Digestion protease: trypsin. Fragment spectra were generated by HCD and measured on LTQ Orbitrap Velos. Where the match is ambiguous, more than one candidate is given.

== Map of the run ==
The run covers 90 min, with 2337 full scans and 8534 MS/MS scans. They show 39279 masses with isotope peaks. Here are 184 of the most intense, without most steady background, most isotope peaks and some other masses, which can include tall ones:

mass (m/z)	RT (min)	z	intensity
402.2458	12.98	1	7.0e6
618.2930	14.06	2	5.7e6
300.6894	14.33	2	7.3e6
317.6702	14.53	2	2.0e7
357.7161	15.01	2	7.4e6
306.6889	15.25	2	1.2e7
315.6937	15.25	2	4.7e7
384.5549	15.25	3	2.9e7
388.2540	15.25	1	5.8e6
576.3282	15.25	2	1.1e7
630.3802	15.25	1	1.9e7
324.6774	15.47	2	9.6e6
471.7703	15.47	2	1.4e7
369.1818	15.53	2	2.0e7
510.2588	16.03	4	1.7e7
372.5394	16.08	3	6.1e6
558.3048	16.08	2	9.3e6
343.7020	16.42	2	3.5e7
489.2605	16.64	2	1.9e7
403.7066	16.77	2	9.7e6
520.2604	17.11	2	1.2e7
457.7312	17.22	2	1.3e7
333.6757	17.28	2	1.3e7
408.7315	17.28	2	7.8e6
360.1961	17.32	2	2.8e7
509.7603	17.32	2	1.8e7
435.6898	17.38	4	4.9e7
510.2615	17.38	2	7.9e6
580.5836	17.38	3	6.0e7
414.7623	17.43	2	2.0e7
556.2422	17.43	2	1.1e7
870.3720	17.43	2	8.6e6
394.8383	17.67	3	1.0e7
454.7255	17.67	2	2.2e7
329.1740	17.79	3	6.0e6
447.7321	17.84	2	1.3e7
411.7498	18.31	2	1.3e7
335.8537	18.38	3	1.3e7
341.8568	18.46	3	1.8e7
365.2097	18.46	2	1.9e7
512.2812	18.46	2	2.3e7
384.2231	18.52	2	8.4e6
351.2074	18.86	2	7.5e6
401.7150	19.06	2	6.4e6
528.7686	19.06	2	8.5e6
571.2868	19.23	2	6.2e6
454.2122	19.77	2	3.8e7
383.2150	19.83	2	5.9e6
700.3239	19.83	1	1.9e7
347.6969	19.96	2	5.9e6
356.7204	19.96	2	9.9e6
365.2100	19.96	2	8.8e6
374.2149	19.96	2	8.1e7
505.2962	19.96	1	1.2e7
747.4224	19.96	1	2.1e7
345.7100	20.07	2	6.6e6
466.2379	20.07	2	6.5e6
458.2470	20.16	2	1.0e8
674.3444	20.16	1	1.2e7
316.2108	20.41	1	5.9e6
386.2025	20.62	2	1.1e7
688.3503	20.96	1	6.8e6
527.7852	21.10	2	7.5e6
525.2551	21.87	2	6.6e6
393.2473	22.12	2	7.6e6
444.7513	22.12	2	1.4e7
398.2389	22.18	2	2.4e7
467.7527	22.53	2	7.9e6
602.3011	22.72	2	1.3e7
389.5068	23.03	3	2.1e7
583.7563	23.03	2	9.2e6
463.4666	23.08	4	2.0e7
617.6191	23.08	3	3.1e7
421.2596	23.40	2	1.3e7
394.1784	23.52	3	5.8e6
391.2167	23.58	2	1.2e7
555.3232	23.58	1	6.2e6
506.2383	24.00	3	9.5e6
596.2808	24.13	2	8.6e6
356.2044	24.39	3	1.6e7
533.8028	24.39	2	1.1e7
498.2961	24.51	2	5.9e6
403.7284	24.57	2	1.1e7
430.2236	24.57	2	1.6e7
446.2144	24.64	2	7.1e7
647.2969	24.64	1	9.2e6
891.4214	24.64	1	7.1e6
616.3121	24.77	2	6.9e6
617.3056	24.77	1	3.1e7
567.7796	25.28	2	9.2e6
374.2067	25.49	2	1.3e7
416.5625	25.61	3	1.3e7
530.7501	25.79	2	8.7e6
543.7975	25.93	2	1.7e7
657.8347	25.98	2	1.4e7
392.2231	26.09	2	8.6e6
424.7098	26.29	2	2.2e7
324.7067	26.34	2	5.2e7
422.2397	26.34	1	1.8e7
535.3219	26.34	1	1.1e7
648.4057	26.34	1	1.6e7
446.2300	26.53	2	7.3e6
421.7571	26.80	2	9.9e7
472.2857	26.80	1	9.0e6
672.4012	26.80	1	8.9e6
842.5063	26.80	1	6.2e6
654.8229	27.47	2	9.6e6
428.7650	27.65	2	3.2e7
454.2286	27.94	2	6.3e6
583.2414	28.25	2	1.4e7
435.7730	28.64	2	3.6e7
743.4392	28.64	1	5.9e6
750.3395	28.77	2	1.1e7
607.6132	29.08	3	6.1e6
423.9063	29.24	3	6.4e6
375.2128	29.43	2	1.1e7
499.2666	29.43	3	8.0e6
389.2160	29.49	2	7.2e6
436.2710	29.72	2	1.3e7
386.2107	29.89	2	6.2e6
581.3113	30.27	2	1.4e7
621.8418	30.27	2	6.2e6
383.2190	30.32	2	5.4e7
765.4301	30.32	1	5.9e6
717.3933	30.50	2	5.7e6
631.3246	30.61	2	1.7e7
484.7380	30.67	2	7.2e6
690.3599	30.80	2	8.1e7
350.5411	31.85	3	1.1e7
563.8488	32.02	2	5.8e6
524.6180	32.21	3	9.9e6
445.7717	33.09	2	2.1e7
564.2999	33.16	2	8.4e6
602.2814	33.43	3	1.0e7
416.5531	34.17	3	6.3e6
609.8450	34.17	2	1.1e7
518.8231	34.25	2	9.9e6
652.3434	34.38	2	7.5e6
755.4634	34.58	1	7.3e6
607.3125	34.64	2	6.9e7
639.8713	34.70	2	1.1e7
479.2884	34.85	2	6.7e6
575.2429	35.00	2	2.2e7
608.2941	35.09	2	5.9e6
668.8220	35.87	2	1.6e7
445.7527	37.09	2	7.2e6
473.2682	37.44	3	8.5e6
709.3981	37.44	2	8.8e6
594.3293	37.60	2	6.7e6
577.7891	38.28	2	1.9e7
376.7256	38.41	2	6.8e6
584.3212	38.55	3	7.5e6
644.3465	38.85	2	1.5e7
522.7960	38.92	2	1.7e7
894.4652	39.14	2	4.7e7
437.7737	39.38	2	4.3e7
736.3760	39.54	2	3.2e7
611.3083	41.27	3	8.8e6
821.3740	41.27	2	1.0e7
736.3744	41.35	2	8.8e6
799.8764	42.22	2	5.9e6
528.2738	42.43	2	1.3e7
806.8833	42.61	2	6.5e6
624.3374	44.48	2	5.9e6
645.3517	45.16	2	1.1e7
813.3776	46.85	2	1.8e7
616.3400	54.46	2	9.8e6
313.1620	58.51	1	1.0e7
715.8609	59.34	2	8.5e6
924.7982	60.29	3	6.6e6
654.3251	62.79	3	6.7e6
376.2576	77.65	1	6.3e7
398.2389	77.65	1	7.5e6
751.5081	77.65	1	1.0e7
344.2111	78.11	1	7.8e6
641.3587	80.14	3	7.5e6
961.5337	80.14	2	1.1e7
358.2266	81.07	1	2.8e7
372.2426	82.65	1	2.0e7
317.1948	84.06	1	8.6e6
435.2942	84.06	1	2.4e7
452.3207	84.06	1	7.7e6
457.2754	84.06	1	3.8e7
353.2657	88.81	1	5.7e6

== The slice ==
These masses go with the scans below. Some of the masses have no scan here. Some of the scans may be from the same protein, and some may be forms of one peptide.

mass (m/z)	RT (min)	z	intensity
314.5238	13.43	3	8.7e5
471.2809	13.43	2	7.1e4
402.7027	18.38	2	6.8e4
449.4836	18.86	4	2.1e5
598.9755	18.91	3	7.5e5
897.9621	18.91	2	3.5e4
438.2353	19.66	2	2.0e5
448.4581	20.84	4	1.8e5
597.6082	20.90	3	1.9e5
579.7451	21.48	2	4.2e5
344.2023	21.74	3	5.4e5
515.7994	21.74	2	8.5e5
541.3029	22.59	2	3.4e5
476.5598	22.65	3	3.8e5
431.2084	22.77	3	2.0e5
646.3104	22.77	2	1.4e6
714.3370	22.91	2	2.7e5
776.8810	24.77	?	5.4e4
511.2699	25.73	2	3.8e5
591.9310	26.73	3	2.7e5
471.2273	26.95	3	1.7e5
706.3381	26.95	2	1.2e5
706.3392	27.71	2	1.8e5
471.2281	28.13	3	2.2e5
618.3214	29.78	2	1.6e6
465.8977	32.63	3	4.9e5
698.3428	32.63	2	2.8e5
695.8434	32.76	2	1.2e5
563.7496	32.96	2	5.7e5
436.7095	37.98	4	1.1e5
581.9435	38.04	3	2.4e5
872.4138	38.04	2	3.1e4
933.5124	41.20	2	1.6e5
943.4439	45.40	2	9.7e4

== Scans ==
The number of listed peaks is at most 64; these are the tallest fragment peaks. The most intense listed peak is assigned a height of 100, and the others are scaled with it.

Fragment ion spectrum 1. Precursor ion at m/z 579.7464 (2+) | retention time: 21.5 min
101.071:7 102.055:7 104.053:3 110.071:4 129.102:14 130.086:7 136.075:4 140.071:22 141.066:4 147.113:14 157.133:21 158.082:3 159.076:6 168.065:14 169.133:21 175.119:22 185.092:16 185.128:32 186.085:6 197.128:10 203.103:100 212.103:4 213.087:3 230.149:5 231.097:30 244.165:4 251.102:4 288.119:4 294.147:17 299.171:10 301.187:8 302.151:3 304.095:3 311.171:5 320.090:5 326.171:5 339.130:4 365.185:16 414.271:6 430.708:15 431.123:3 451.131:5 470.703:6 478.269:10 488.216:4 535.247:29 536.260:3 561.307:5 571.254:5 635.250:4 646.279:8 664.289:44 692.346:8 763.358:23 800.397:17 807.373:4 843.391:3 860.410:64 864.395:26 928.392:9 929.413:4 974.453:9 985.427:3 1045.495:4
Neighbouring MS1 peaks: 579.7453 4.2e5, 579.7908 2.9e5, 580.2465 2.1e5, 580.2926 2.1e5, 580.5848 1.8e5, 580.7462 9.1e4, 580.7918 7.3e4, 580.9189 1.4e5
Call: TEGDM(ox)MLAM(ox)K
Estimated confidence: tentative
Not ruled out: TEGDMM(ox)LAM(ox)K, tentative
Localization is not certain.
Interpreted peaks (first sequence): a(2) (203.103) | b(2) (231.097) | y(8)-CH4SO (864.395) | y(2) (294.147) | y(3) (365.185) | y(1)-H2O (129.102) | y(1) (147.113) | y(4) (478.269) | y(8) (928.392) | y(3)-CH4SO (301.187) | y(6)-CH4SO (692.346) | imm E (102.055) | y(1)-NH3 (130.086) | y(4)-CH4SO (414.271) | y(2)-CH4SO (230.149) | internal-GDM(ox)M (451.131) | internal-GDM(ox) (320.090) | b(3) (288.119) | y(7)-CH4SO (807.373) | b(2)-H2O (213.087) | imm M (104.053)

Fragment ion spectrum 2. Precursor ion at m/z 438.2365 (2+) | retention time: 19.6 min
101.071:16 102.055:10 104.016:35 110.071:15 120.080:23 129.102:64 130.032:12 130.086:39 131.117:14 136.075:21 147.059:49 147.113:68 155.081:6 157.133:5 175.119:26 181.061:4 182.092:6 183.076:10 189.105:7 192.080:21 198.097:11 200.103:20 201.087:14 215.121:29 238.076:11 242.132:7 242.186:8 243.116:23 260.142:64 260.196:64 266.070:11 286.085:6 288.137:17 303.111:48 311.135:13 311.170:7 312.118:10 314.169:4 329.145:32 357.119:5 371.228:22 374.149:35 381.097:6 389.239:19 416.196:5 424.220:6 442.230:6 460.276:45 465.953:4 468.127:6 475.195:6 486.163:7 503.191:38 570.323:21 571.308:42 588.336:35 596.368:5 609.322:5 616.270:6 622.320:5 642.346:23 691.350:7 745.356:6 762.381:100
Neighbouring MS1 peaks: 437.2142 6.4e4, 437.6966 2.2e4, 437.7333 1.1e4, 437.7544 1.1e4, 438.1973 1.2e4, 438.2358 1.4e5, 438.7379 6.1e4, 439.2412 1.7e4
Call: ALAC(cam)AELK
Estimated confidence: good
Not ruled out: QMNIEIK, speculative
The evidence is split between these peptides.
Interpreted peaks (first sequence): y(1) (147.113) | y(1)-H2O (129.102) | y(2) (260.196) | internal-AC(cam)A (303.111) | y(4) (460.276) | y(1)-NH3 (130.086) | y(3)-H2O (371.228) | y(3) (389.239) | imm E (102.055) | y(2)-H2O (242.186) | y(6) (691.350) | b(6) (616.270) | b(4) (416.196) | a(2) (157.133) | internal-AEL (314.169)

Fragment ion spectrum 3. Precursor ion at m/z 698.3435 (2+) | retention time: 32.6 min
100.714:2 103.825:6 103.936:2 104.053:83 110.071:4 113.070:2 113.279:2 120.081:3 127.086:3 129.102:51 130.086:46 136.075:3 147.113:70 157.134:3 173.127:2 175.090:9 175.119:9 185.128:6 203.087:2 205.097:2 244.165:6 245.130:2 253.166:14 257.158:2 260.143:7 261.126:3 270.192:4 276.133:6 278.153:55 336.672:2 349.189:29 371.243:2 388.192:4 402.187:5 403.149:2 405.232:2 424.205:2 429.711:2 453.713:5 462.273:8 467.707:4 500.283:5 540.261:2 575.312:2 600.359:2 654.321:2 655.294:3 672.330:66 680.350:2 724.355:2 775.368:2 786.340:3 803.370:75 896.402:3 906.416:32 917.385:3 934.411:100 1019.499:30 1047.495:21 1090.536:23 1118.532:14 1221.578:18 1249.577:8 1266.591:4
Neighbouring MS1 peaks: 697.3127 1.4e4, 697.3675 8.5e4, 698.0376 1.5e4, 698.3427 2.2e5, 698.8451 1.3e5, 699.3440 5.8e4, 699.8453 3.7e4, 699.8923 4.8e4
Call: LRTEGDMMLAMK
Estimated confidence: firm
Not ruled out: n/a
Interpreted peaks: b(8) (934.411) | imm M (104.053) | b(7) (803.370) | y(1) (147.113) | b(6) (672.330) | y(2) (278.153) | y(1)-H2O (129.102) | y(1)-NH3 (130.086) | a(8) (906.416) | a(9) (1019.499) | y(3) (349.189) | a(10) (1090.536) | b(9) (1047.495) | a(11) (1221.578) | b(10) (1118.532) | b(2)-NH3 (253.166) | internal-AM-CO (175.090) | y(4) (462.273) | b(11) (1249.577) | y(2)-H2O (260.143) | internal-LA (185.128) | b(4) (500.283) | b(7)^2 (402.187) | b(2) (270.192) | b(8)^2 (467.707) | y(2)-NH3 (261.126) | internal-LA-CO (157.134) | y(8) (896.402) | b(8)-NH3 (917.385) | b(7)-NH3 (786.340) | b(6)-H2O (654.321) | b(6)^2 (336.672) | internal-AM (203.087) | y(6) (724.355) | internal-ML (245.130) | b(3) (371.243)

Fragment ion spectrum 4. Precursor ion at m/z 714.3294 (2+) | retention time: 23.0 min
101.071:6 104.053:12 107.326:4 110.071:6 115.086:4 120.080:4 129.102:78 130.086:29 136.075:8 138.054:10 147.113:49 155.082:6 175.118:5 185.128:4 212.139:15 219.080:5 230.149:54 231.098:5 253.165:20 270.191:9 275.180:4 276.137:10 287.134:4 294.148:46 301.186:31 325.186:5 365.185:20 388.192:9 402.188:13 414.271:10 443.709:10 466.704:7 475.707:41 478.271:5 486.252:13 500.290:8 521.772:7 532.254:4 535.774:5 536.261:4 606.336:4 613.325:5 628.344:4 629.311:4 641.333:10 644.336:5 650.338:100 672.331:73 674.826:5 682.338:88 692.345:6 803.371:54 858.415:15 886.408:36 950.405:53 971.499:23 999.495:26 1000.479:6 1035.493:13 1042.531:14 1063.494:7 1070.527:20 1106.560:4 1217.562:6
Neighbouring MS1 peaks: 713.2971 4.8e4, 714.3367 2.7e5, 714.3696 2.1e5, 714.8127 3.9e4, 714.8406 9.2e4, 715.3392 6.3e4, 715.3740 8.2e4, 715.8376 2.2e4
Relative to scan 3, this peptide measures about 31.97 Da heavier. Recurring here: scan 3's b(2), b(6), b(7), b(7)^2 and y(1).
Call: LRTEGDMM(ox)LAM(ox)K
Estimated confidence: good
Not ruled out: n/a
Interpreted peaks: prec-CH4SO^2 (682.338) | y(1)-H2O (129.102) | b(6) (672.331) | b(7) (803.371) | y(2)-CH4SO (230.149) | b(8) (950.405) | y(1) (147.113) | y(2) (294.148) | b(8)^2 (475.707) | b(8)-CH4SO (886.408) | y(3)-CH4SO (301.186) | y(1)-NH3 (130.086) | b(9)-CH4SO (999.495) | b(10)-CH4SO (1070.527) | b(2)-NH3 (253.165) | y(3) (365.185) | a(9) (1035.493) | b(7)^2 (402.188) | imm M (104.053) | y(2)-H2O (276.137) | y(4)-CH4SO (414.271) | b(2) (270.191) | b(9) (1063.494) | b(8)-H2O^2 (466.704) | y(6)-CH4SO (692.345) | b(11)-CH4SO (1217.562) | y(4) (478.271) | a(6) (644.336) | b(9)^2 (532.254)

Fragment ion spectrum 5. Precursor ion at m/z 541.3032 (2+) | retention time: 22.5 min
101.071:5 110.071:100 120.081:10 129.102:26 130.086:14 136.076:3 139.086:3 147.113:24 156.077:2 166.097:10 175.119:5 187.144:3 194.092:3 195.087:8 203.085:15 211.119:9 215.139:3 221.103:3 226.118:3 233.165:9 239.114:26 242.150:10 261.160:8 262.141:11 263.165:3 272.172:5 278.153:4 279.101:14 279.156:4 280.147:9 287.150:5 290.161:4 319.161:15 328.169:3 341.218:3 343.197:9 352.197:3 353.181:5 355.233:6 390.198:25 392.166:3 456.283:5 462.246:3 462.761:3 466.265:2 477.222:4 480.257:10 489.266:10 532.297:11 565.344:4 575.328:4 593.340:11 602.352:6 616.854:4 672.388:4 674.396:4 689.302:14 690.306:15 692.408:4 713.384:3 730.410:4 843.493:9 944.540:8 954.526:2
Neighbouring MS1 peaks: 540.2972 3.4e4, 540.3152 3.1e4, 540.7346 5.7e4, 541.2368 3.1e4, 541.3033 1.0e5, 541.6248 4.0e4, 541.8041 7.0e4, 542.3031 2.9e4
Call: HTLQLVAGDK
Estimated confidence: firm
Not ruled out: n/a
Interpreted peaks: imm H (110.071) | y(1)-H2O (129.102) | b(2) (239.114) | y(4) (390.198) | y(1) (147.113) | y(3) (319.161) | y(1)-NH3 (130.086) | prec-H2O^2 (532.297) | b(5) (593.340) | y(2) (262.141) | y(5) (489.266) | internal-LQ (242.150) | b(4) (480.257) | y(8) (843.493) | a(2) (211.119) | internal-TLQ (343.197) | y(9) (944.540) | internal-LQL (355.233) | y(6) (602.352) | internal-TLQL (456.283) | imm Q (101.071) | b(5)-H2O (575.328) | y(7) (730.410) | b(6) (692.408) | a(5) (565.344) | b(6)-H2O (674.396) | internal-TL-CO (187.144) | b(4)-H2O (462.246) | b(2)-H2O (221.103) | internal-TL (215.139) | b(3) (352.197) | internal-QLV (341.218) | y(7)-NH3 (713.384)

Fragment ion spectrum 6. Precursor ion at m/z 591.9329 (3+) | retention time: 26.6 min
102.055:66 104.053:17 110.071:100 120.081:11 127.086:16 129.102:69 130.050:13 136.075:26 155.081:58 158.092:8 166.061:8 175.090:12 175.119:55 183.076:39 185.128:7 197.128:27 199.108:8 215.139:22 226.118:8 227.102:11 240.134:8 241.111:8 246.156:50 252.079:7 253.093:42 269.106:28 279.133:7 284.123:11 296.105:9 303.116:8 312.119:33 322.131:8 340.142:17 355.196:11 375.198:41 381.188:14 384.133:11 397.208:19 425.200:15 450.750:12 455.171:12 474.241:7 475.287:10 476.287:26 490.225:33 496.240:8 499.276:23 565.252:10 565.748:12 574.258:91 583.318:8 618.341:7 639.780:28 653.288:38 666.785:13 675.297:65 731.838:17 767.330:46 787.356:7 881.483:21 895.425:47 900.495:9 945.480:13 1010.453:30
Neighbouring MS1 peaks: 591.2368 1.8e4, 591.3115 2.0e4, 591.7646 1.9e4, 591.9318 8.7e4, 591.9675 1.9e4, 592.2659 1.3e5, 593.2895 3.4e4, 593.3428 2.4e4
Call: (pyro)-QAEIAMHDKNYDEAR
Estimated confidence: firm
Not ruled out: n/a
Interpreted peaks: imm H (110.071) | y(9)^2 (574.258) | imm E (102.055) | y(11)^2 (675.297) | a(2) (155.081) | y(1) (175.119) | y(2) (246.156) | y(7) (895.425) | y(6) (767.330) | internal-HD (253.093) | y(3) (375.198) | b(2) (183.076) | y(5) (653.288) | b(3) (312.119) | y(4) (490.225) | y(8) (1010.453) | y(10)^2 (639.780) | internal-MH (269.106) | imm Y (136.075) | a(4) (397.208) | internal-AMH (340.142) | y(12)^2 (731.838) | imm M (104.053) | b(4) (425.200) | internal-HDK (381.188) | y(11)-NH3^2 (666.785) | internal-AMHD (455.171) | y(9)-NH3^2 (565.748) | internal-MHD (384.133) | a(3) (284.123) | y(9)-H2O^2 (565.252) | internal-MH-CO (241.111) | y(1)-NH3 (158.092) | b(5) (496.240) | y(13)-H2O^2 (787.356) | internal-IA (185.128)

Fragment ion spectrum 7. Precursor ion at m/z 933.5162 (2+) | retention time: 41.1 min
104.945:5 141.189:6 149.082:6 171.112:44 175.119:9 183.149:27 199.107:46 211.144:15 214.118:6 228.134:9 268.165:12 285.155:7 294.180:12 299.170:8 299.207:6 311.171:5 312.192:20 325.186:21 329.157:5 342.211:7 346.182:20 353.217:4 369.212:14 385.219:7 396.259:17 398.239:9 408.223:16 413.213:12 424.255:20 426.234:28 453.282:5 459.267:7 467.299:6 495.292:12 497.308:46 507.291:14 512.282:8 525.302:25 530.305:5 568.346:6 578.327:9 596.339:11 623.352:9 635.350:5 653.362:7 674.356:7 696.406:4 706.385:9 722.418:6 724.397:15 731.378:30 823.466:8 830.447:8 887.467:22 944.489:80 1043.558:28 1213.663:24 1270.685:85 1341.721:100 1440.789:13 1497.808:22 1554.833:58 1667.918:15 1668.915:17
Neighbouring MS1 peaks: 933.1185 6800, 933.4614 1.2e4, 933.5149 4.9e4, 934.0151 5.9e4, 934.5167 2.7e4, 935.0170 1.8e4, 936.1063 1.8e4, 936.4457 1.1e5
Call: no peptide assigned

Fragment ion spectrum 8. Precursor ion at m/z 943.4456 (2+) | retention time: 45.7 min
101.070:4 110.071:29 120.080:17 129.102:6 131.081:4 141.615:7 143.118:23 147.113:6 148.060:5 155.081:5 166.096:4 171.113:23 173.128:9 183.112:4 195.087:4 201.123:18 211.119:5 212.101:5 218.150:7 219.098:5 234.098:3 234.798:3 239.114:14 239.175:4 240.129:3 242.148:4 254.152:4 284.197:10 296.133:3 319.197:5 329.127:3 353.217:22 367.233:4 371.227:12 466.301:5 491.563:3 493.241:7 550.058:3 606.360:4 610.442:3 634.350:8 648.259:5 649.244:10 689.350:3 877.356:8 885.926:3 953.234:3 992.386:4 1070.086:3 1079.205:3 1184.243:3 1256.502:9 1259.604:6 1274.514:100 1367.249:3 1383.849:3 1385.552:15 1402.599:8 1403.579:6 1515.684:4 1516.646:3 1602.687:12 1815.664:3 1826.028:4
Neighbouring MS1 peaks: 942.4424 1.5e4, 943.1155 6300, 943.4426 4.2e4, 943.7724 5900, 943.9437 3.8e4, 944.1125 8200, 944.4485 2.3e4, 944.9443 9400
Call: AVISLQPGQDLDFSSSAE and a sodium ion in place of a proton (+21.982 Da), position not fixed by the fragments
Estimated confidence: good
Not ruled out: n/a
Interpreted peaks: y(12) (1274.514) | b(2) (171.113) | a(2) (143.118) | b(4)-H2O (353.217) | internal-IS (201.123) | imm F (120.080) | y(13)-NH3 (1385.552) | b(4) (371.227) | y(15) (1602.687) | b(3) (284.197) | internal-IS-CO (173.128) | y(12)-H2O (1256.502) | y(8) (877.356) | y(13) (1402.599) | b(12) (1259.604) | b(5)-H2O (466.301) | y(2) (219.098) | internal-PG (155.081) | internal-PGQDLD(na) (648.259) | y(1) (148.060) | imm Q (101.070) | y(9) (992.386) | y(14) (1515.684) | internal-IS-H2O (183.112) | internal-LQ (242.148)

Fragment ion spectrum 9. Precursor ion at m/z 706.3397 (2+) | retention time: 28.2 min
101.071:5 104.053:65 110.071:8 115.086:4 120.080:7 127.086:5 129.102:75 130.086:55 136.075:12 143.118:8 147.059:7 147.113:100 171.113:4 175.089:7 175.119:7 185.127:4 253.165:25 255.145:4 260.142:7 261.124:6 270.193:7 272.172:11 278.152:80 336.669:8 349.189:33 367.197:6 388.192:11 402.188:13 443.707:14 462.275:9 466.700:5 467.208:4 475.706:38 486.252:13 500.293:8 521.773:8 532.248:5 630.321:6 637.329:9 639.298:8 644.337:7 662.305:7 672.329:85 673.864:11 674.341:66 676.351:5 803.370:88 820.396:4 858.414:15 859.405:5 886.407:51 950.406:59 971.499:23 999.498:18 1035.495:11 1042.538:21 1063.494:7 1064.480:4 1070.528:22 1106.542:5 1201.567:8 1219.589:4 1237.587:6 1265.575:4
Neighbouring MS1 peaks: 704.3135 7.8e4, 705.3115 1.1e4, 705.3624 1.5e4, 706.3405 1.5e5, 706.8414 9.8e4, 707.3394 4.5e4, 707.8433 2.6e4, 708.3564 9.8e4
Against scan 4, the neutral mass is about 15.98 Da lighter. Shared peaks include scan 4's b(6), b(7), b(7)^2, b(8), b(8)^2, b(9), b(9)^2 and y(1).
Call: LRTEGDMM(ox)LAMK
Estimated confidence: firm
Not ruled out: n/a
Interpreted peaks: y(1) (147.113) | b(7) (803.370) | b(6) (672.329) | y(2) (278.152) | y(1)-H2O (129.102) | prec-CH4SO^2 (674.341) | imm M (104.053) | b(8) (950.406) | y(1)-NH3 (130.086) | b(8)-CH4SO (886.407) | b(8)^2 (475.706) | y(3) (349.189) | b(2)-NH3 (253.165) | b(10)-CH4SO (1070.528) | b(9)-CH4SO (999.498) | b(7)^2 (402.188) | a(9) (1035.495) | y(4) (462.275) | b(11)-CH4SO (1201.567) | b(6)^2 (336.669) | y(2)-H2O (260.142) | b(2) (270.193) | b(9) (1063.494) | a(6) (644.337) | y(2)-NH3 (261.124) | y(6)-CH4SO (676.351) | b(8)-H2O^2 (466.700) | b(9)^2 (532.248) | internal-LA (185.127) | b(11) (1265.575)

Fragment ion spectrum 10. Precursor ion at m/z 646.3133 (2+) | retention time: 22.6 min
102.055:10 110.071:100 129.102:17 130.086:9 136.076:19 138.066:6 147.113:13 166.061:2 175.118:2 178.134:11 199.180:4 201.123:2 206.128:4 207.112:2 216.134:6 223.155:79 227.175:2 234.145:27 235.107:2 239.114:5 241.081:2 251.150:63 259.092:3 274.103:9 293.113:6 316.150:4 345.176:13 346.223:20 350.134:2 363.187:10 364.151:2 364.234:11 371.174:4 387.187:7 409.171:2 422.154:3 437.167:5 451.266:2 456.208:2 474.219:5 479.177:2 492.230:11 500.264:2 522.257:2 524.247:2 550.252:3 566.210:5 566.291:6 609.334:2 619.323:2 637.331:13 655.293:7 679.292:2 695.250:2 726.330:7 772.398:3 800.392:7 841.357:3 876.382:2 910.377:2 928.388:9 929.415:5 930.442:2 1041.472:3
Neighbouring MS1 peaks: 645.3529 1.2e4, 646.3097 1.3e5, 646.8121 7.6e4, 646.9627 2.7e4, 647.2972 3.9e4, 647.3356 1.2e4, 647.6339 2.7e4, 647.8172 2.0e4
Call: HLISDAYEESK
Estimated confidence: firm
Not ruled out: n/a
Interpreted peaks: imm H (110.071) | a(2) (223.155) | b(2) (251.150) | y(2) (234.145) | b(3)-H2O (346.223) | imm Y (136.076) | y(1)-H2O (129.102) | y(1) (147.113) | y(3)-H2O (345.176) | b(6) (637.331) | y(4) (492.230) | b(3) (364.234) | y(3) (363.187) | imm E (102.055) | y(8) (928.388) | internal-SDA (274.103) | y(1)-NH3 (130.086) | y(6) (726.330) | y(5) (655.293) | internal-ISDA (387.187) | b(7) (800.392) | internal-YE (293.113) | y(2)-H2O (216.134) | b(5) (566.291) | y(4)-H2O (474.219) | internal-SDAY (437.167) | internal-LI-CO (199.180) | internal-ISD (316.150) | internal-YEE (422.154) | y(9) (1041.472) | internal-EE (259.092) | y(7) (841.357) | a(7) (772.398) | internal-AYE (364.151) | a(6) (609.334) | b(6)-H2O (619.323) | internal-LI (227.175) | internal-AY-CO (207.112) | y(8)-H2O (910.377) | internal-AY (235.107) | b(4) (451.266) | internal-DAY (350.134) | internal-EE-H2O (241.081) | internal-DAYE (479.177) | internal-IS (201.123)

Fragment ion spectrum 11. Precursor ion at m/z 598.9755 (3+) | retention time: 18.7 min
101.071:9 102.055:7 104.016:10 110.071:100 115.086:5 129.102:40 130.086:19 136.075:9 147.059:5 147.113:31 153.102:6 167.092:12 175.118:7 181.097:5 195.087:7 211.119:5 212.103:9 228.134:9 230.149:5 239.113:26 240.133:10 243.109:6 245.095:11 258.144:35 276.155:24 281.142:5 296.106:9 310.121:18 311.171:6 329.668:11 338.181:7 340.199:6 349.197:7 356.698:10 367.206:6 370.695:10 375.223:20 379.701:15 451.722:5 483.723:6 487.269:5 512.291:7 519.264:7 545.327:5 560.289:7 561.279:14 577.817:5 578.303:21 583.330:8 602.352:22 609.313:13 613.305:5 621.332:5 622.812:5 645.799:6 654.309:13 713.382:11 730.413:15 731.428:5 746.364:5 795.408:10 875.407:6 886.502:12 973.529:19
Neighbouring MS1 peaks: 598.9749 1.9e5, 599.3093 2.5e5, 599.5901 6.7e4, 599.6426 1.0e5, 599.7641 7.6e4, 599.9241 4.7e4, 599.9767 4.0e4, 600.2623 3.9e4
Call: HTKPNPM(ox)SGVQGGIVEK
Estimated confidence: firm
Not ruled out: n/a
Interpreted peaks: imm H (110.071) | y(1)-H2O (129.102) | y(2)-H2O (258.144) | y(1) (147.113) | b(2) (239.113) | y(2) (276.155) | y(6) (602.352) | b(5) (578.303) | y(3) (375.223) | y(10) (973.529) | y(1)-NH3 (130.086) | y(7) (730.413) | b(5)-NH3 (561.279) | b(13)^2 (654.309) | y(12)^2 (609.313) | y(9) (886.502) | y(7)-NH3 (713.382) | internal-PM(ox) (245.095) | b(6)-NH3^2 (329.668) | y(7)-H2O^2 (356.698) | internal-VQ (228.134) | imm Q (101.071) | internal-PN (212.103) | b(6)^2 (338.181) | imm E (102.055) | b(3)-H2O (349.197) | b(5)-H2O (560.289) | b(3) (367.206) | internal-KPN (340.199) | internal-QGG (243.109) | b(13)-NH3^2 (645.799) | b(9)^2 (483.723) | a(2) (211.119) | y(5) (545.327) | internal-TK (230.149) | b(5)-NH3^2 (281.142) | y(10)^2 (487.269)

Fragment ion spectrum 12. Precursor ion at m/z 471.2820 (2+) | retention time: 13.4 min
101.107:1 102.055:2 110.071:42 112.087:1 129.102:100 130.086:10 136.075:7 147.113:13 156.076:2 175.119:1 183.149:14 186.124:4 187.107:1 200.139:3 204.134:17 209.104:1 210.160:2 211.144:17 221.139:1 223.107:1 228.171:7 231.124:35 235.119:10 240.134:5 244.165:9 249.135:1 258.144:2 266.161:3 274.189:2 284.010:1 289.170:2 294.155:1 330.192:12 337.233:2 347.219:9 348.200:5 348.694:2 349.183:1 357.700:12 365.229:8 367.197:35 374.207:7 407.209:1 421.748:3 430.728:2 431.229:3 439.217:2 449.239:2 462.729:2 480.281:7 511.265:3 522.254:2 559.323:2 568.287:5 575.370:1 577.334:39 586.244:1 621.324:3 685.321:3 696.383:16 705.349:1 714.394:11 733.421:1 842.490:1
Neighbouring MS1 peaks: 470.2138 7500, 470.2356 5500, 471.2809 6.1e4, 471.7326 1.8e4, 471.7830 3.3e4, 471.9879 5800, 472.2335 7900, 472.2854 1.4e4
Call: VKHPIYGK
Estimated confidence: firm
Not ruled out: n/a
Interpreted peaks: y(1)-H2O (129.102) | imm H (110.071) | y(5) (577.334) | y(3) (367.197) | y(2) (204.134) | b(2)-NH3 (211.144) | y(1) (147.113) | y(6)^2 (357.700) | y(6) (714.394) | internal-HP (235.119) | y(1)-NH3 (130.086) | b(3)-H2O (347.219) | b(3) (365.229) | imm Y (136.075) | b(2) (228.171) | y(4) (480.281) | internal-PIY (374.207) | b(3)-NH3 (348.200) | y(2)-H2O (186.124) | internal-KH (266.161) | internal-HPIY (511.265) | y(7)^2 (421.748) | internal-PIYG (431.229) | b(2)-H2O (210.160) | y(5)^2 (289.170) | a(3) (337.233) | y(7) (842.490) | y(2)-NH3 (187.107) | b(5) (575.370) | imm K (101.107)

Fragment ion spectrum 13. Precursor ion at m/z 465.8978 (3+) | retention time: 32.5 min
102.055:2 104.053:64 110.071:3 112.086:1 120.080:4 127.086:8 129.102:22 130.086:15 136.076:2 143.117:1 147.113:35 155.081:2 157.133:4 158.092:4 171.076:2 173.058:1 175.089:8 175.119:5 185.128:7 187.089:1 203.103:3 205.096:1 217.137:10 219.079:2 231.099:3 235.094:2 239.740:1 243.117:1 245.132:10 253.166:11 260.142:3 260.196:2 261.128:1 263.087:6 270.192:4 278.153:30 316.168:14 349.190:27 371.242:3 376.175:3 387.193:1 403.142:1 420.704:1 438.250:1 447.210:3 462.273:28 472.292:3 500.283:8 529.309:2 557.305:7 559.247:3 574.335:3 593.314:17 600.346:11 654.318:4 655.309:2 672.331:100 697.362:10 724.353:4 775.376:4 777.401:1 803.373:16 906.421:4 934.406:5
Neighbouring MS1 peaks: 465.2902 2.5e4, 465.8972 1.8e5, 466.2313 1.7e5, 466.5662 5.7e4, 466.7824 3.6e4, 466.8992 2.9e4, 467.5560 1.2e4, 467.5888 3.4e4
The same neutral mass as scan 3, at another charge and at about the same time. Recurring here: scan 3's b(6), b(7), b(8), y(1), y(2), y(3), y(4) and y(6).
Call: LRTEGDMMLAMK
Estimated confidence: firm
Not ruled out: n/a
Interpreted peaks: b(6) (672.331) | imm M (104.053) | y(1) (147.113) | y(2) (278.153) | y(4) (462.273) | y(3) (349.190) | y(1)-H2O (129.102) | y(5) (593.314) | b(7) (803.373) | y(1)-NH3 (130.086) | internal-MLA (316.168) | b(2)-NH3 (253.166) | internal-ML-CO (217.137) | internal-ML (245.132) | b(2)-NH3^2 (127.086) | b(4) (500.283) | internal-LA (185.128) | b(5) (557.305) | internal-MM (263.087) | b(8) (934.406) | b(6)-H2O (654.318) | b(2) (270.192) | internal-LA-CO (157.133) | a(8) (906.421) | y(6) (724.353) | a(7) (775.376) | y(2)-H2O (260.142) | internal-TE (231.099) | internal-MMLA (447.210) | internal-TE-CO (203.103) | b(3) (371.242) | imm E (102.055) | b(6)-NH3 (655.309) | a(5) (529.309) | internal-MM-CO (235.094) | internal-TEGD (403.142) | y(2)-NH3 (261.128) | imm R-NH3 (112.086)

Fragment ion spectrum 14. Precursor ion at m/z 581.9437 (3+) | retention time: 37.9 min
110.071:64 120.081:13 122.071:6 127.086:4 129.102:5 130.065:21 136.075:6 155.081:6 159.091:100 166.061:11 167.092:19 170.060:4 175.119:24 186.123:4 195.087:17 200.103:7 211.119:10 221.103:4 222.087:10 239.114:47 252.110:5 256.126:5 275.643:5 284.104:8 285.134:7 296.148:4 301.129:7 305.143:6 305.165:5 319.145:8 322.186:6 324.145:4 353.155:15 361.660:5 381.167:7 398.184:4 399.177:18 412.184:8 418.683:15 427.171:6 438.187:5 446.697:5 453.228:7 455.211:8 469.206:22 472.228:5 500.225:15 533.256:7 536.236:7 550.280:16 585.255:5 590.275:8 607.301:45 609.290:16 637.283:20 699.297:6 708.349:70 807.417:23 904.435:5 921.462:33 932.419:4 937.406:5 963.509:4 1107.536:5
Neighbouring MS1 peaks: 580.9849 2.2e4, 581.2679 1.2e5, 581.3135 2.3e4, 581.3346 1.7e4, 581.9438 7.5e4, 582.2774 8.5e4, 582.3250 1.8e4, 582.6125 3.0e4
Call: THNFHWNVTGPMFR
Estimated confidence: firm
Not ruled out: n/a
Interpreted peaks: imm W (159.091) | y(6) (708.349) | imm H (110.071) | b(2) (239.114) | y(5) (607.301) | y(8) (921.462) | y(1) (175.119) | y(7) (807.417) | b(7)^2 (469.206) | b(5) (637.283) | internal-HNF (399.177) | y(4) (550.280) | a(5) (609.290) | b(4) (500.225) | b(3) (353.155) | imm F (120.081) | a(2) (211.119) | y(5)-NH3 (590.275) | b(5)^2 (319.145) | b(6)^2 (412.184) | y(4)-NH3 (533.256) | y(3) (453.228) | internal-FH (285.134) | internal-HNFH (536.236) | internal-WN (301.129) | y(2) (322.186) | internal-GP (155.081) | y(9) (1107.536) | y(8)-NH3 (904.435) | y(4)^2 (275.643) | internal-HWN (438.187) | a(4) (472.228) | internal-HN (252.110) | b(7) (937.406) | internal-NFHW (585.255) | b(2)-H2O (221.103) | internal-HW (324.145) | internal-HW-CO (296.148) | internal-GP-CO (127.086)

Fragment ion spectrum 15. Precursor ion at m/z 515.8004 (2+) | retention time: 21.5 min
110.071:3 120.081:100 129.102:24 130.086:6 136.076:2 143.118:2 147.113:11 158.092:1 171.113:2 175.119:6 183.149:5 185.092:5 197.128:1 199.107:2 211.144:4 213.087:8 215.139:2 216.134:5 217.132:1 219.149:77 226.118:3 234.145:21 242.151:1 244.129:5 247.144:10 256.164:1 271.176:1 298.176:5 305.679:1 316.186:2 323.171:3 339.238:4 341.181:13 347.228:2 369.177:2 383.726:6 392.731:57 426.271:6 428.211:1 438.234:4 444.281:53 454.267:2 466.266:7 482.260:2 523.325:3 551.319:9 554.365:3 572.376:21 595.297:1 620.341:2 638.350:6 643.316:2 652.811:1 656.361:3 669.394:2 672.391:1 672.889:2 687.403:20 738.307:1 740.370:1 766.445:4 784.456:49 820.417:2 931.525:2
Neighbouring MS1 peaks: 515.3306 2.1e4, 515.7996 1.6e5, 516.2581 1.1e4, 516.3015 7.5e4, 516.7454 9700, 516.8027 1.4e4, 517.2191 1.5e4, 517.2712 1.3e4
Call: VFPDKPISK
Estimated confidence: firm
Not ruled out: n/a
Interpreted peaks: imm F (120.081) | a(2) (219.149) | y(7)^2 (392.731) | y(4) (444.281) | y(7) (784.456) | y(1)-H2O (129.102) | y(5) (572.376) | y(2) (234.145) | y(6) (687.403) | internal-PDK (341.181) | y(1) (147.113) | b(2) (247.144) | internal-PDKPI (551.319) | internal-PD (213.087) | y(8)^2 (466.266) | y(1)-NH3 (130.086) | y(4)-H2O (426.271) | y(7)-H2O^2 (383.726) | internal-PDKPIS (638.350) | internal-PI-CO (183.149) | internal-PIS (298.176) | y(2)-H2O (216.134) | internal-DK (244.129) | internal-PD-CO (185.092) | y(7)-H2O (766.445) | internal-PI (211.144) | internal-PDKP (438.234) | internal-KPI (339.238) | y(5)-H2O (554.365) | y(3) (347.228) | internal-DKPI (454.267) | y(6)-H2O (669.394) | y(8) (931.525)

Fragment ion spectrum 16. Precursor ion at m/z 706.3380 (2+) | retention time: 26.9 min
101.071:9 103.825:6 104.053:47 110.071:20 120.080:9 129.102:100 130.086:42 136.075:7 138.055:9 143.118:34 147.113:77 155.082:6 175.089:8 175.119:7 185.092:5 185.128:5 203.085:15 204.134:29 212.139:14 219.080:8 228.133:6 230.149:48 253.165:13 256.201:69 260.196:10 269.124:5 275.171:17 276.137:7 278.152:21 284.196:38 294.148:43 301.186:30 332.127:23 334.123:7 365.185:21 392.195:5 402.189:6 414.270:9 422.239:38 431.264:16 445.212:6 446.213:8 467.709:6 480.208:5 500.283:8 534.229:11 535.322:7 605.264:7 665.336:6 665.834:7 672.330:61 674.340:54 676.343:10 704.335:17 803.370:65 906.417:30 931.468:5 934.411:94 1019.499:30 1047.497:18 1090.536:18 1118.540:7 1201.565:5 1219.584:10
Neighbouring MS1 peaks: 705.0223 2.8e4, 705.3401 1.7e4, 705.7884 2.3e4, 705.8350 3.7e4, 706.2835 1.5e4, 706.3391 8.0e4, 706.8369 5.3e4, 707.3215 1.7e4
Same precursor as scan 9. A modification may sit on another residue here, which would move the fragments between the two sites. Shared peaks include scan 9's b(6), b(7), b(7)^2 and y(1).
Call: LRTEGDMMLAM(ox)K
Estimated confidence: firm
Not ruled out: n/a
Interpreted peaks: y(1)-H2O (129.102) | b(8) (934.411) | y(1) (147.113) | b(7) (803.370) | b(6) (672.330) | prec-CH4SO^2 (674.340) | y(2)-CH4SO (230.149) | imm M (104.053) | y(2) (294.148) | y(1)-NH3 (130.086) | y(3)-CH4SO (301.186) | a(8) (906.417) | a(9) (1019.499) | y(3) (365.185) | b(9) (1047.497) | a(10) (1090.536) | b(2)-NH3 (253.165) | y(4)-CH4SO (414.270) | b(4) (500.283) | y(2)-H2O (276.137) | b(10) (1118.540) | b(7)^2 (402.189) | b(8)^2 (467.709) | b(11)-CH4SO (1201.565)

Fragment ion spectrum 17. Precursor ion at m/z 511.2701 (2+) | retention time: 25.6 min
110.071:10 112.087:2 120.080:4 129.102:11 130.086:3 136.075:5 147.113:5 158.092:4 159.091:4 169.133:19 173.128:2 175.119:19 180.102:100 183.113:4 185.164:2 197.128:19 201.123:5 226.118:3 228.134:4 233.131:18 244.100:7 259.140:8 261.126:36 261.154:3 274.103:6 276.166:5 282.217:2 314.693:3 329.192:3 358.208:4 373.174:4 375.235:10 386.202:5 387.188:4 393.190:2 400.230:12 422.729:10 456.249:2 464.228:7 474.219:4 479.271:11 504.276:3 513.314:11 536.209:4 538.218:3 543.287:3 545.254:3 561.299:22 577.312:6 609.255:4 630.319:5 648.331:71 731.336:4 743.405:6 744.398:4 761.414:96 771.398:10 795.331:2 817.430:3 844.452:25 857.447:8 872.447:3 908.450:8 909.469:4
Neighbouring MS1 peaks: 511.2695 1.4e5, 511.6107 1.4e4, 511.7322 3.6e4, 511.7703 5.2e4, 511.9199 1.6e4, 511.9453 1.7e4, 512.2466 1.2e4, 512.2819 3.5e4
Call: IM(ox)LSGEVTR
Estimated confidence: firm
Not ruled out: n/a
Interpreted peaks: y(7) (761.414) | y(6) (648.331) | b(2) (261.126) | y(8)-CH4SO (844.452) | y(5) (561.299) | y(1) (175.119) | b(2)-CH4SO (197.128) | a(2) (233.131) | prec-CH4SO^2 (479.271) | y(3) (375.235) | y(8) (908.450) | y(2)-NH3 (259.140) | y(7)-H2O (743.405) | internal-SGE (274.103) | y(2) (276.166) | y(6)-H2O (630.319) | internal-LS (201.123) | internal-SGEV (373.174) | internal-LSGE (387.188) | y(3)-NH3 (358.208) | internal-LS-H2O (183.113) | y(1)-NH3 (158.092) | y(4) (504.276) | y(5)-H2O (543.287) | imm R-NH3 (112.087) | internal-LS-CO (173.128)
Looks chimeric with: KREELSNVLAAM(ox)R (3+, m/z 511.61): y(3) (393.190) | y(4) (464.228) | y(5) (577.312) | b(7) (857.447)

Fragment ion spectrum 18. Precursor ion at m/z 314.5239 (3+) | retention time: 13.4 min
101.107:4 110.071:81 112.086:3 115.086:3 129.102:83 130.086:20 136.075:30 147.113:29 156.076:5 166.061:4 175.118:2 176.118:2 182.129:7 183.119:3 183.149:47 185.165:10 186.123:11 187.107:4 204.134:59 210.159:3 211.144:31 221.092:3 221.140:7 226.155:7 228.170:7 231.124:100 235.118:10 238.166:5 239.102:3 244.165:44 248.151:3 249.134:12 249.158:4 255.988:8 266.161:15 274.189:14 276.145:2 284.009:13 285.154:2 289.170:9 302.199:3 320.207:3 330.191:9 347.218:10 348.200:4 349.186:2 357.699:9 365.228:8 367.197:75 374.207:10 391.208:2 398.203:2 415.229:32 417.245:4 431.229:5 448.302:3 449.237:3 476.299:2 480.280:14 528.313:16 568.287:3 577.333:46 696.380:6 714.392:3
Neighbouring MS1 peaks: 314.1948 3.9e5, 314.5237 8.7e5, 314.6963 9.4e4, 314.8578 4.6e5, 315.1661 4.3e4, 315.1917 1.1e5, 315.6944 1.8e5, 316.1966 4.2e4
The same neutral mass as scan 12, in a different charge state and at about the same time. Recurring here: scan 12's y(1), y(2), y(3), y(4), y(5), y(5)^2, y(6) and y(6)^2.
Call: VKHPIYGK
Estimated confidence: firm
Not ruled out: n/a
Interpreted peaks: y(1)-H2O (129.102) | imm H (110.071) | y(3) (367.197) | y(2) (204.134) | y(5) (577.333) | b(2)-NH3 (211.144) | imm Y (136.075) | y(1) (147.113) | y(1)-NH3 (130.086) | internal-KH (266.161) | y(4) (480.280) | y(2)-H2O (186.123) | internal-PIY (374.207) | b(3)-H2O (347.218) | internal-HP (235.118) | y(6)^2 (357.699) | y(5)^2 (289.170) | b(3) (365.228) | b(2) (228.170) | internal-KH-CO (238.166) | internal-PIYG (431.229) | imm K (101.107) | y(2)-NH3 (187.107) | b(3)-NH3 (348.200) | internal-YG (221.092) | y(6) (714.392) | b(2)-H2O (210.159) | b(3)^2 (183.119) | internal-KHPI (476.299) | y(6)-NH3^2 (349.186)

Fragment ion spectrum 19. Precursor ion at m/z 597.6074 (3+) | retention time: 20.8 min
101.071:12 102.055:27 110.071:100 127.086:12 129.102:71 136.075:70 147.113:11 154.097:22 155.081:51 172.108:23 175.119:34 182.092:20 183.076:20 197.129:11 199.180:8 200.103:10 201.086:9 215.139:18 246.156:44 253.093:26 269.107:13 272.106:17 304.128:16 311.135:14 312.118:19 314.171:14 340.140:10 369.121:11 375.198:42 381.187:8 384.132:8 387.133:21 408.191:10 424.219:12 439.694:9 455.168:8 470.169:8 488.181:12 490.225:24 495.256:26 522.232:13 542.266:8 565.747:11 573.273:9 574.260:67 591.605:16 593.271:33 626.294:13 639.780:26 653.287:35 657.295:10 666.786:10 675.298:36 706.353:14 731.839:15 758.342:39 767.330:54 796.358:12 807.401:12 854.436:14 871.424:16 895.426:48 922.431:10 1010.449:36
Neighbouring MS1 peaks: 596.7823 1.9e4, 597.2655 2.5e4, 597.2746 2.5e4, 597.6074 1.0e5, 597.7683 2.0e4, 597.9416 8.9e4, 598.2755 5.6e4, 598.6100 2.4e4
Against scan 6, this peptide measures about 17.02 Da heavier. Recurring here: that scan's y(5), y(6), y(7), y(8), y(9)^2, y(10)^2, y(11)^2 and y(12)^2. Shifted by that mass: that scan's b(2) to 200.103.
Call: QAEIAMHDKNYDEAR
Estimated confidence: firm
Not ruled out: n/a
Interpreted peaks: imm H (110.071) | imm Y (136.075) | y(9)^2 (574.260) | y(6) (767.330) | y(7) (895.426) | y(2) (246.156) | y(3) (375.198) | y(8) (1010.449) | y(11)^2 (675.298) | y(5) (653.287) | y(1) (175.119) | imm E (102.055) | internal-HD (253.093) | b(5)-H2O (495.256) | y(10)^2 (639.780) | y(4) (490.225) | a(2) (172.108) | b(2)-H2O (182.092) | b(2)-NH3 (183.076) | b(3)-NH3 (312.118) | prec-H2O^3 (591.605) | y(12)^2 (731.839) | b(3)-H2O (311.135) | internal-AEI (314.171) | b(6)-H2O (626.294) | internal-MH (269.107) | y(13)^2 (796.358) | b(4)-H2O (424.219) | a(1) (101.071) | y(9)-NH3^2 (565.747) | y(11)-NH3^2 (666.786) | b(2) (200.103) | internal-AMH (340.140) | internal-AE (201.086) | b(8)-H2O^2 (439.694) | internal-MHD (384.132) | internal-HDK (381.187) | internal-AMHD (455.168)

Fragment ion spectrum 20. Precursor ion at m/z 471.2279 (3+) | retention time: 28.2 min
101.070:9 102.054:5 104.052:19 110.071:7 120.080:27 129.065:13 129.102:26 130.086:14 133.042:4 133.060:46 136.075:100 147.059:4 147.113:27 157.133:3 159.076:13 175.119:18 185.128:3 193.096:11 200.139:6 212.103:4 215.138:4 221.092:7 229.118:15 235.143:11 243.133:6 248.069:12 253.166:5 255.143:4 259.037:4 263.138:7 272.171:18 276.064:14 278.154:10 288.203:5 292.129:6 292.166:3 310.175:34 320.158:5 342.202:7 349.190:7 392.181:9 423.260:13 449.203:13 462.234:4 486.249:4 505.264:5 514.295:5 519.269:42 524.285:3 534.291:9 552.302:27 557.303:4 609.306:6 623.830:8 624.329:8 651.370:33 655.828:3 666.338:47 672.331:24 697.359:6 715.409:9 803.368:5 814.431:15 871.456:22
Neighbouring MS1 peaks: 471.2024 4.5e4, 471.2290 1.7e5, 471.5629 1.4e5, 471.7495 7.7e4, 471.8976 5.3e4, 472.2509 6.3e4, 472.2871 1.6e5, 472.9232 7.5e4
The same neutral mass as scan 16, in a different charge state. A modification may sit on another residue here, which would move the fragments between the two sites. The peaks in common include scan 16's b(6), b(7) and y(1).
Call: LRTEGDMM(ox)LAMK
Estimated confidence: good
Not ruled out: n/a
Interpreted peaks: y(1) (147.113) | y(1)-H2O (129.102) | b(6) (672.331) | imm M (104.052) | y(1)-NH3 (130.086) | y(2) (278.154) | y(3) (349.190) | y(5) (609.306) | b(2)-NH3 (253.166) | b(7) (803.368) | imm E (102.054) | b(5) (557.303)

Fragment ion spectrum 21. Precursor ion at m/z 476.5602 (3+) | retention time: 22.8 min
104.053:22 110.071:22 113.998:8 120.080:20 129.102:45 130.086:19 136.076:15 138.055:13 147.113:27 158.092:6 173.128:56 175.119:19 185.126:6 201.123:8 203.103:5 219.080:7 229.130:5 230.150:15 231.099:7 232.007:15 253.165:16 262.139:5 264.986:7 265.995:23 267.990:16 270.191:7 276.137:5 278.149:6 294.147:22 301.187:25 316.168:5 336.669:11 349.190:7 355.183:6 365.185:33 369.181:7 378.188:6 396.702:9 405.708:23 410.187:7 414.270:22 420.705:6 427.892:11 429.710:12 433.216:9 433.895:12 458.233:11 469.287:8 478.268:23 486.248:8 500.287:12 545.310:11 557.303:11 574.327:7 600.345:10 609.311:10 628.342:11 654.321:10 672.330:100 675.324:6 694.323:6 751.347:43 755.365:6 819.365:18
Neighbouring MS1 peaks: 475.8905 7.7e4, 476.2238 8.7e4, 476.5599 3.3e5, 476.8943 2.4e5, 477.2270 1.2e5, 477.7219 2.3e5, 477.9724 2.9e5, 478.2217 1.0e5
The same neutral mass as scan 4, at another charge and at about the same time. A modification may sit on another residue here, which would move the fragments between the two sites. Recurring here: that scan's b(2), b(6), y(1), y(2), y(3) and y(4).
Call: LRTEGDM(ox)MLAM(ox)K
Estimated confidence: firm
Not ruled out: n/a
Interpreted peaks: b(6) (672.330) | y(1)-H2O (129.102) | y(3) (365.185) | y(1) (147.113) | y(3)-CH4SO (301.187) | y(4) (478.268) | y(4)-CH4SO (414.270) | y(2) (294.147) | imm M (104.053) | y(1)-NH3 (130.086) | b(7) (819.365) | b(2)-NH3 (253.165) | y(2)-CH4SO (230.150) | b(4) (500.287) | y(5)-CH4SO (545.310) | b(5) (557.303) | b(6)^2 (336.669) | b(6)-H2O (654.321) | y(5) (609.311) | b(7)^2 (410.187) | b(2) (270.191) | b(7)-CH4SO (755.365) | y(2)-H2O (276.137) | internal-MLA (316.168)

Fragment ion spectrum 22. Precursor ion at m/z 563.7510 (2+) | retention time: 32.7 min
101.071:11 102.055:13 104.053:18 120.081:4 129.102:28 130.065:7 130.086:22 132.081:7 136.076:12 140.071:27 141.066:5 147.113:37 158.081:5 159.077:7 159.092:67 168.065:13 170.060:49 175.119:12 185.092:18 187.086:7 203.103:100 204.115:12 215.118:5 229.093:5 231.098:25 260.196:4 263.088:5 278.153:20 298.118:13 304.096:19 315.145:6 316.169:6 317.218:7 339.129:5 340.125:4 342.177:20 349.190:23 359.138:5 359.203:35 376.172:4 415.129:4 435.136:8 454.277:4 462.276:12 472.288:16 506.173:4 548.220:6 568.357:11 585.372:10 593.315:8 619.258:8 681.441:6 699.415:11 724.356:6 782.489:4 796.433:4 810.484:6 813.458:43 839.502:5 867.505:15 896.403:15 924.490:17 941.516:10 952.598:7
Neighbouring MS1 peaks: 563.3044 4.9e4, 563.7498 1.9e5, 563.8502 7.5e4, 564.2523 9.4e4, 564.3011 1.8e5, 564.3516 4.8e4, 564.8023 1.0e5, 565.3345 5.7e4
Compared with scan 13, this peptide measures about 269.18 Da lighter. Recurring here: scan 13's y(1), y(2), y(3), y(4), y(5) and y(6). Shifted by that mass: scan 13's b(4) to 231.098 (b(2) here).
Call: TEGDMMLAMK
Estimated confidence: firm
Not ruled out: n/a
Interpreted peaks: a(2) (203.103) | y(1) (147.113) | y(1)-H2O (129.102) | b(2) (231.098) | y(3) (349.190) | y(1)-NH3 (130.086) | y(2) (278.153) | internal-GDM (304.096) | imm M (104.053) | y(8) (896.403) | imm E (102.055) | y(4) (462.276) | y(5) (593.315) | internal-GDMM (435.136) | y(6) (724.356) | internal-MLA (316.169) | internal-MML (376.172)
Looks chimeric with: WQNNLLPSR (2+, m/z 564.30): y(1) (175.119) | b(2) (315.145) | y(3) (359.203) | y(4) (472.288) | y(5) (585.372) | y(6) (699.415) | y(7) (813.458) | y(8) (941.516)

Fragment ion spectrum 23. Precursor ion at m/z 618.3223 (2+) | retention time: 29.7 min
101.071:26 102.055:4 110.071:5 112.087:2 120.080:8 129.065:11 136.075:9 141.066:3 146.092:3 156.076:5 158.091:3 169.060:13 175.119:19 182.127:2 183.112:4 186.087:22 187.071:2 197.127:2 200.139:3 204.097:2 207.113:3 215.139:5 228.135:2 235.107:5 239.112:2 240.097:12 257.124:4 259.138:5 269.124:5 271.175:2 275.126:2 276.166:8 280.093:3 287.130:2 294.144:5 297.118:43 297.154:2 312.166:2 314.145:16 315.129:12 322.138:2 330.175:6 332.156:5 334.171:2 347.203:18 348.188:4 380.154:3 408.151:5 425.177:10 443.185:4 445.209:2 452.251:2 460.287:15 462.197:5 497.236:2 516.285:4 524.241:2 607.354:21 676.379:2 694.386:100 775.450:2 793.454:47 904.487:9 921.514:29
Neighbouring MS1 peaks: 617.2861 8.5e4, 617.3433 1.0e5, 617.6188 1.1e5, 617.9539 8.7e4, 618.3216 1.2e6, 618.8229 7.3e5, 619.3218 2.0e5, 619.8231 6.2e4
Call: EGQQVSFIATR
Estimated confidence: firm
Not ruled out: n/a
Interpreted peaks: y(6) (694.386) | y(7) (793.454) | b(3)-H2O (297.118) | y(8) (921.514) | imm Q (101.071) | internal-GQ (186.087) | y(5) (607.354) | y(1) (175.119) | y(3) (347.203) | internal-GQQ (314.145) | y(4) (460.287) | b(2)-H2O (169.060) | b(3) (315.129) | b(4)-H2O (425.177) | y(8)-NH3 (904.487) | imm F (120.080) | y(2) (276.166) | y(3)-NH3 (330.175) | internal-SF (235.107) | y(2)-NH3 (259.138) | y(9)-H2O^2 (516.285) | b(4) (443.185) | internal-QQ (257.124) | internal-SFI (348.188) | a(1) (102.055) | y(1)-NH3 (158.091) | internal-QV-CO (200.139) | internal-SF-CO (207.113) | b(5)-H2O (524.241) | b(2) (187.071) | y(7)-H2O (775.450) | y(6)-H2O (676.379) | imm R-NH3 (112.087) | y(8)-H2O^2 (452.251) | internal-QV (228.135)

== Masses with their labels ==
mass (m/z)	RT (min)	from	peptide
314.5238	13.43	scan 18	VKHPIYGK
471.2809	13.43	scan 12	VKHPIYGK
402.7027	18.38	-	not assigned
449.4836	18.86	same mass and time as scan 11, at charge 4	HTKPNPM(ox)SGVQGGIVEK
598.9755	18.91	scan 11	HTKPNPM(ox)SGVQGGIVEK
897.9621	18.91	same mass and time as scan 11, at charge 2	HTKPNPM(ox)SGVQGGIVEK
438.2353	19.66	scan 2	ALAC(cam)AELK
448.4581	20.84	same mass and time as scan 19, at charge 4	QAEIAMHDKNYDEAR
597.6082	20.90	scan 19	QAEIAMHDKNYDEAR
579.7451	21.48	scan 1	TEGDM(ox)MLAM(ox)K (site uncertain)
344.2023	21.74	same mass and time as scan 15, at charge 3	VFPDKPISK
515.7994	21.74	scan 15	VFPDKPISK
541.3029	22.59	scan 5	HTLQLVAGDK
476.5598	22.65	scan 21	LRTEGDM(ox)MLAM(ox)K
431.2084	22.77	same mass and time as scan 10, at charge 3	HLISDAYEESK
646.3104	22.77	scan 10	HLISDAYEESK
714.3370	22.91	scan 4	LRTEGDMM(ox)LAM(ox)K
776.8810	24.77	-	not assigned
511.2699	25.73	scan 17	IM(ox)LSGEVTR
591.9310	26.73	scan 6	(pyro)-QAEIAMHDKNYDEAR
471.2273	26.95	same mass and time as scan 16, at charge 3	LRTEGDMMLAM(ox)K
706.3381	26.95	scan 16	LRTEGDMMLAM(ox)K
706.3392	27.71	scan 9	LRTEGDMM(ox)LAMK
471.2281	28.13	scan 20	LRTEGDMM(ox)LAMK
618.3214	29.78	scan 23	EGQQVSFIATR
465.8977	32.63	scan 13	LRTEGDMMLAMK
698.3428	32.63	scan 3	LRTEGDMMLAMK
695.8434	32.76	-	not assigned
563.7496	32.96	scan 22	TEGDMMLAMK
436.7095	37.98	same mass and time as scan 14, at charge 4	THNFHWNVTGPMFR
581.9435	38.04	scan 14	THNFHWNVTGPMFR
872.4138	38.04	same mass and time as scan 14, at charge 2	THNFHWNVTGPMFR
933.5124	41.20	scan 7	not assigned
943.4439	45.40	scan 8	AVISLQPGQDLDFSSSAE, carrying a sodium ion in place of a proton (+21.982 Da) at an undetermined site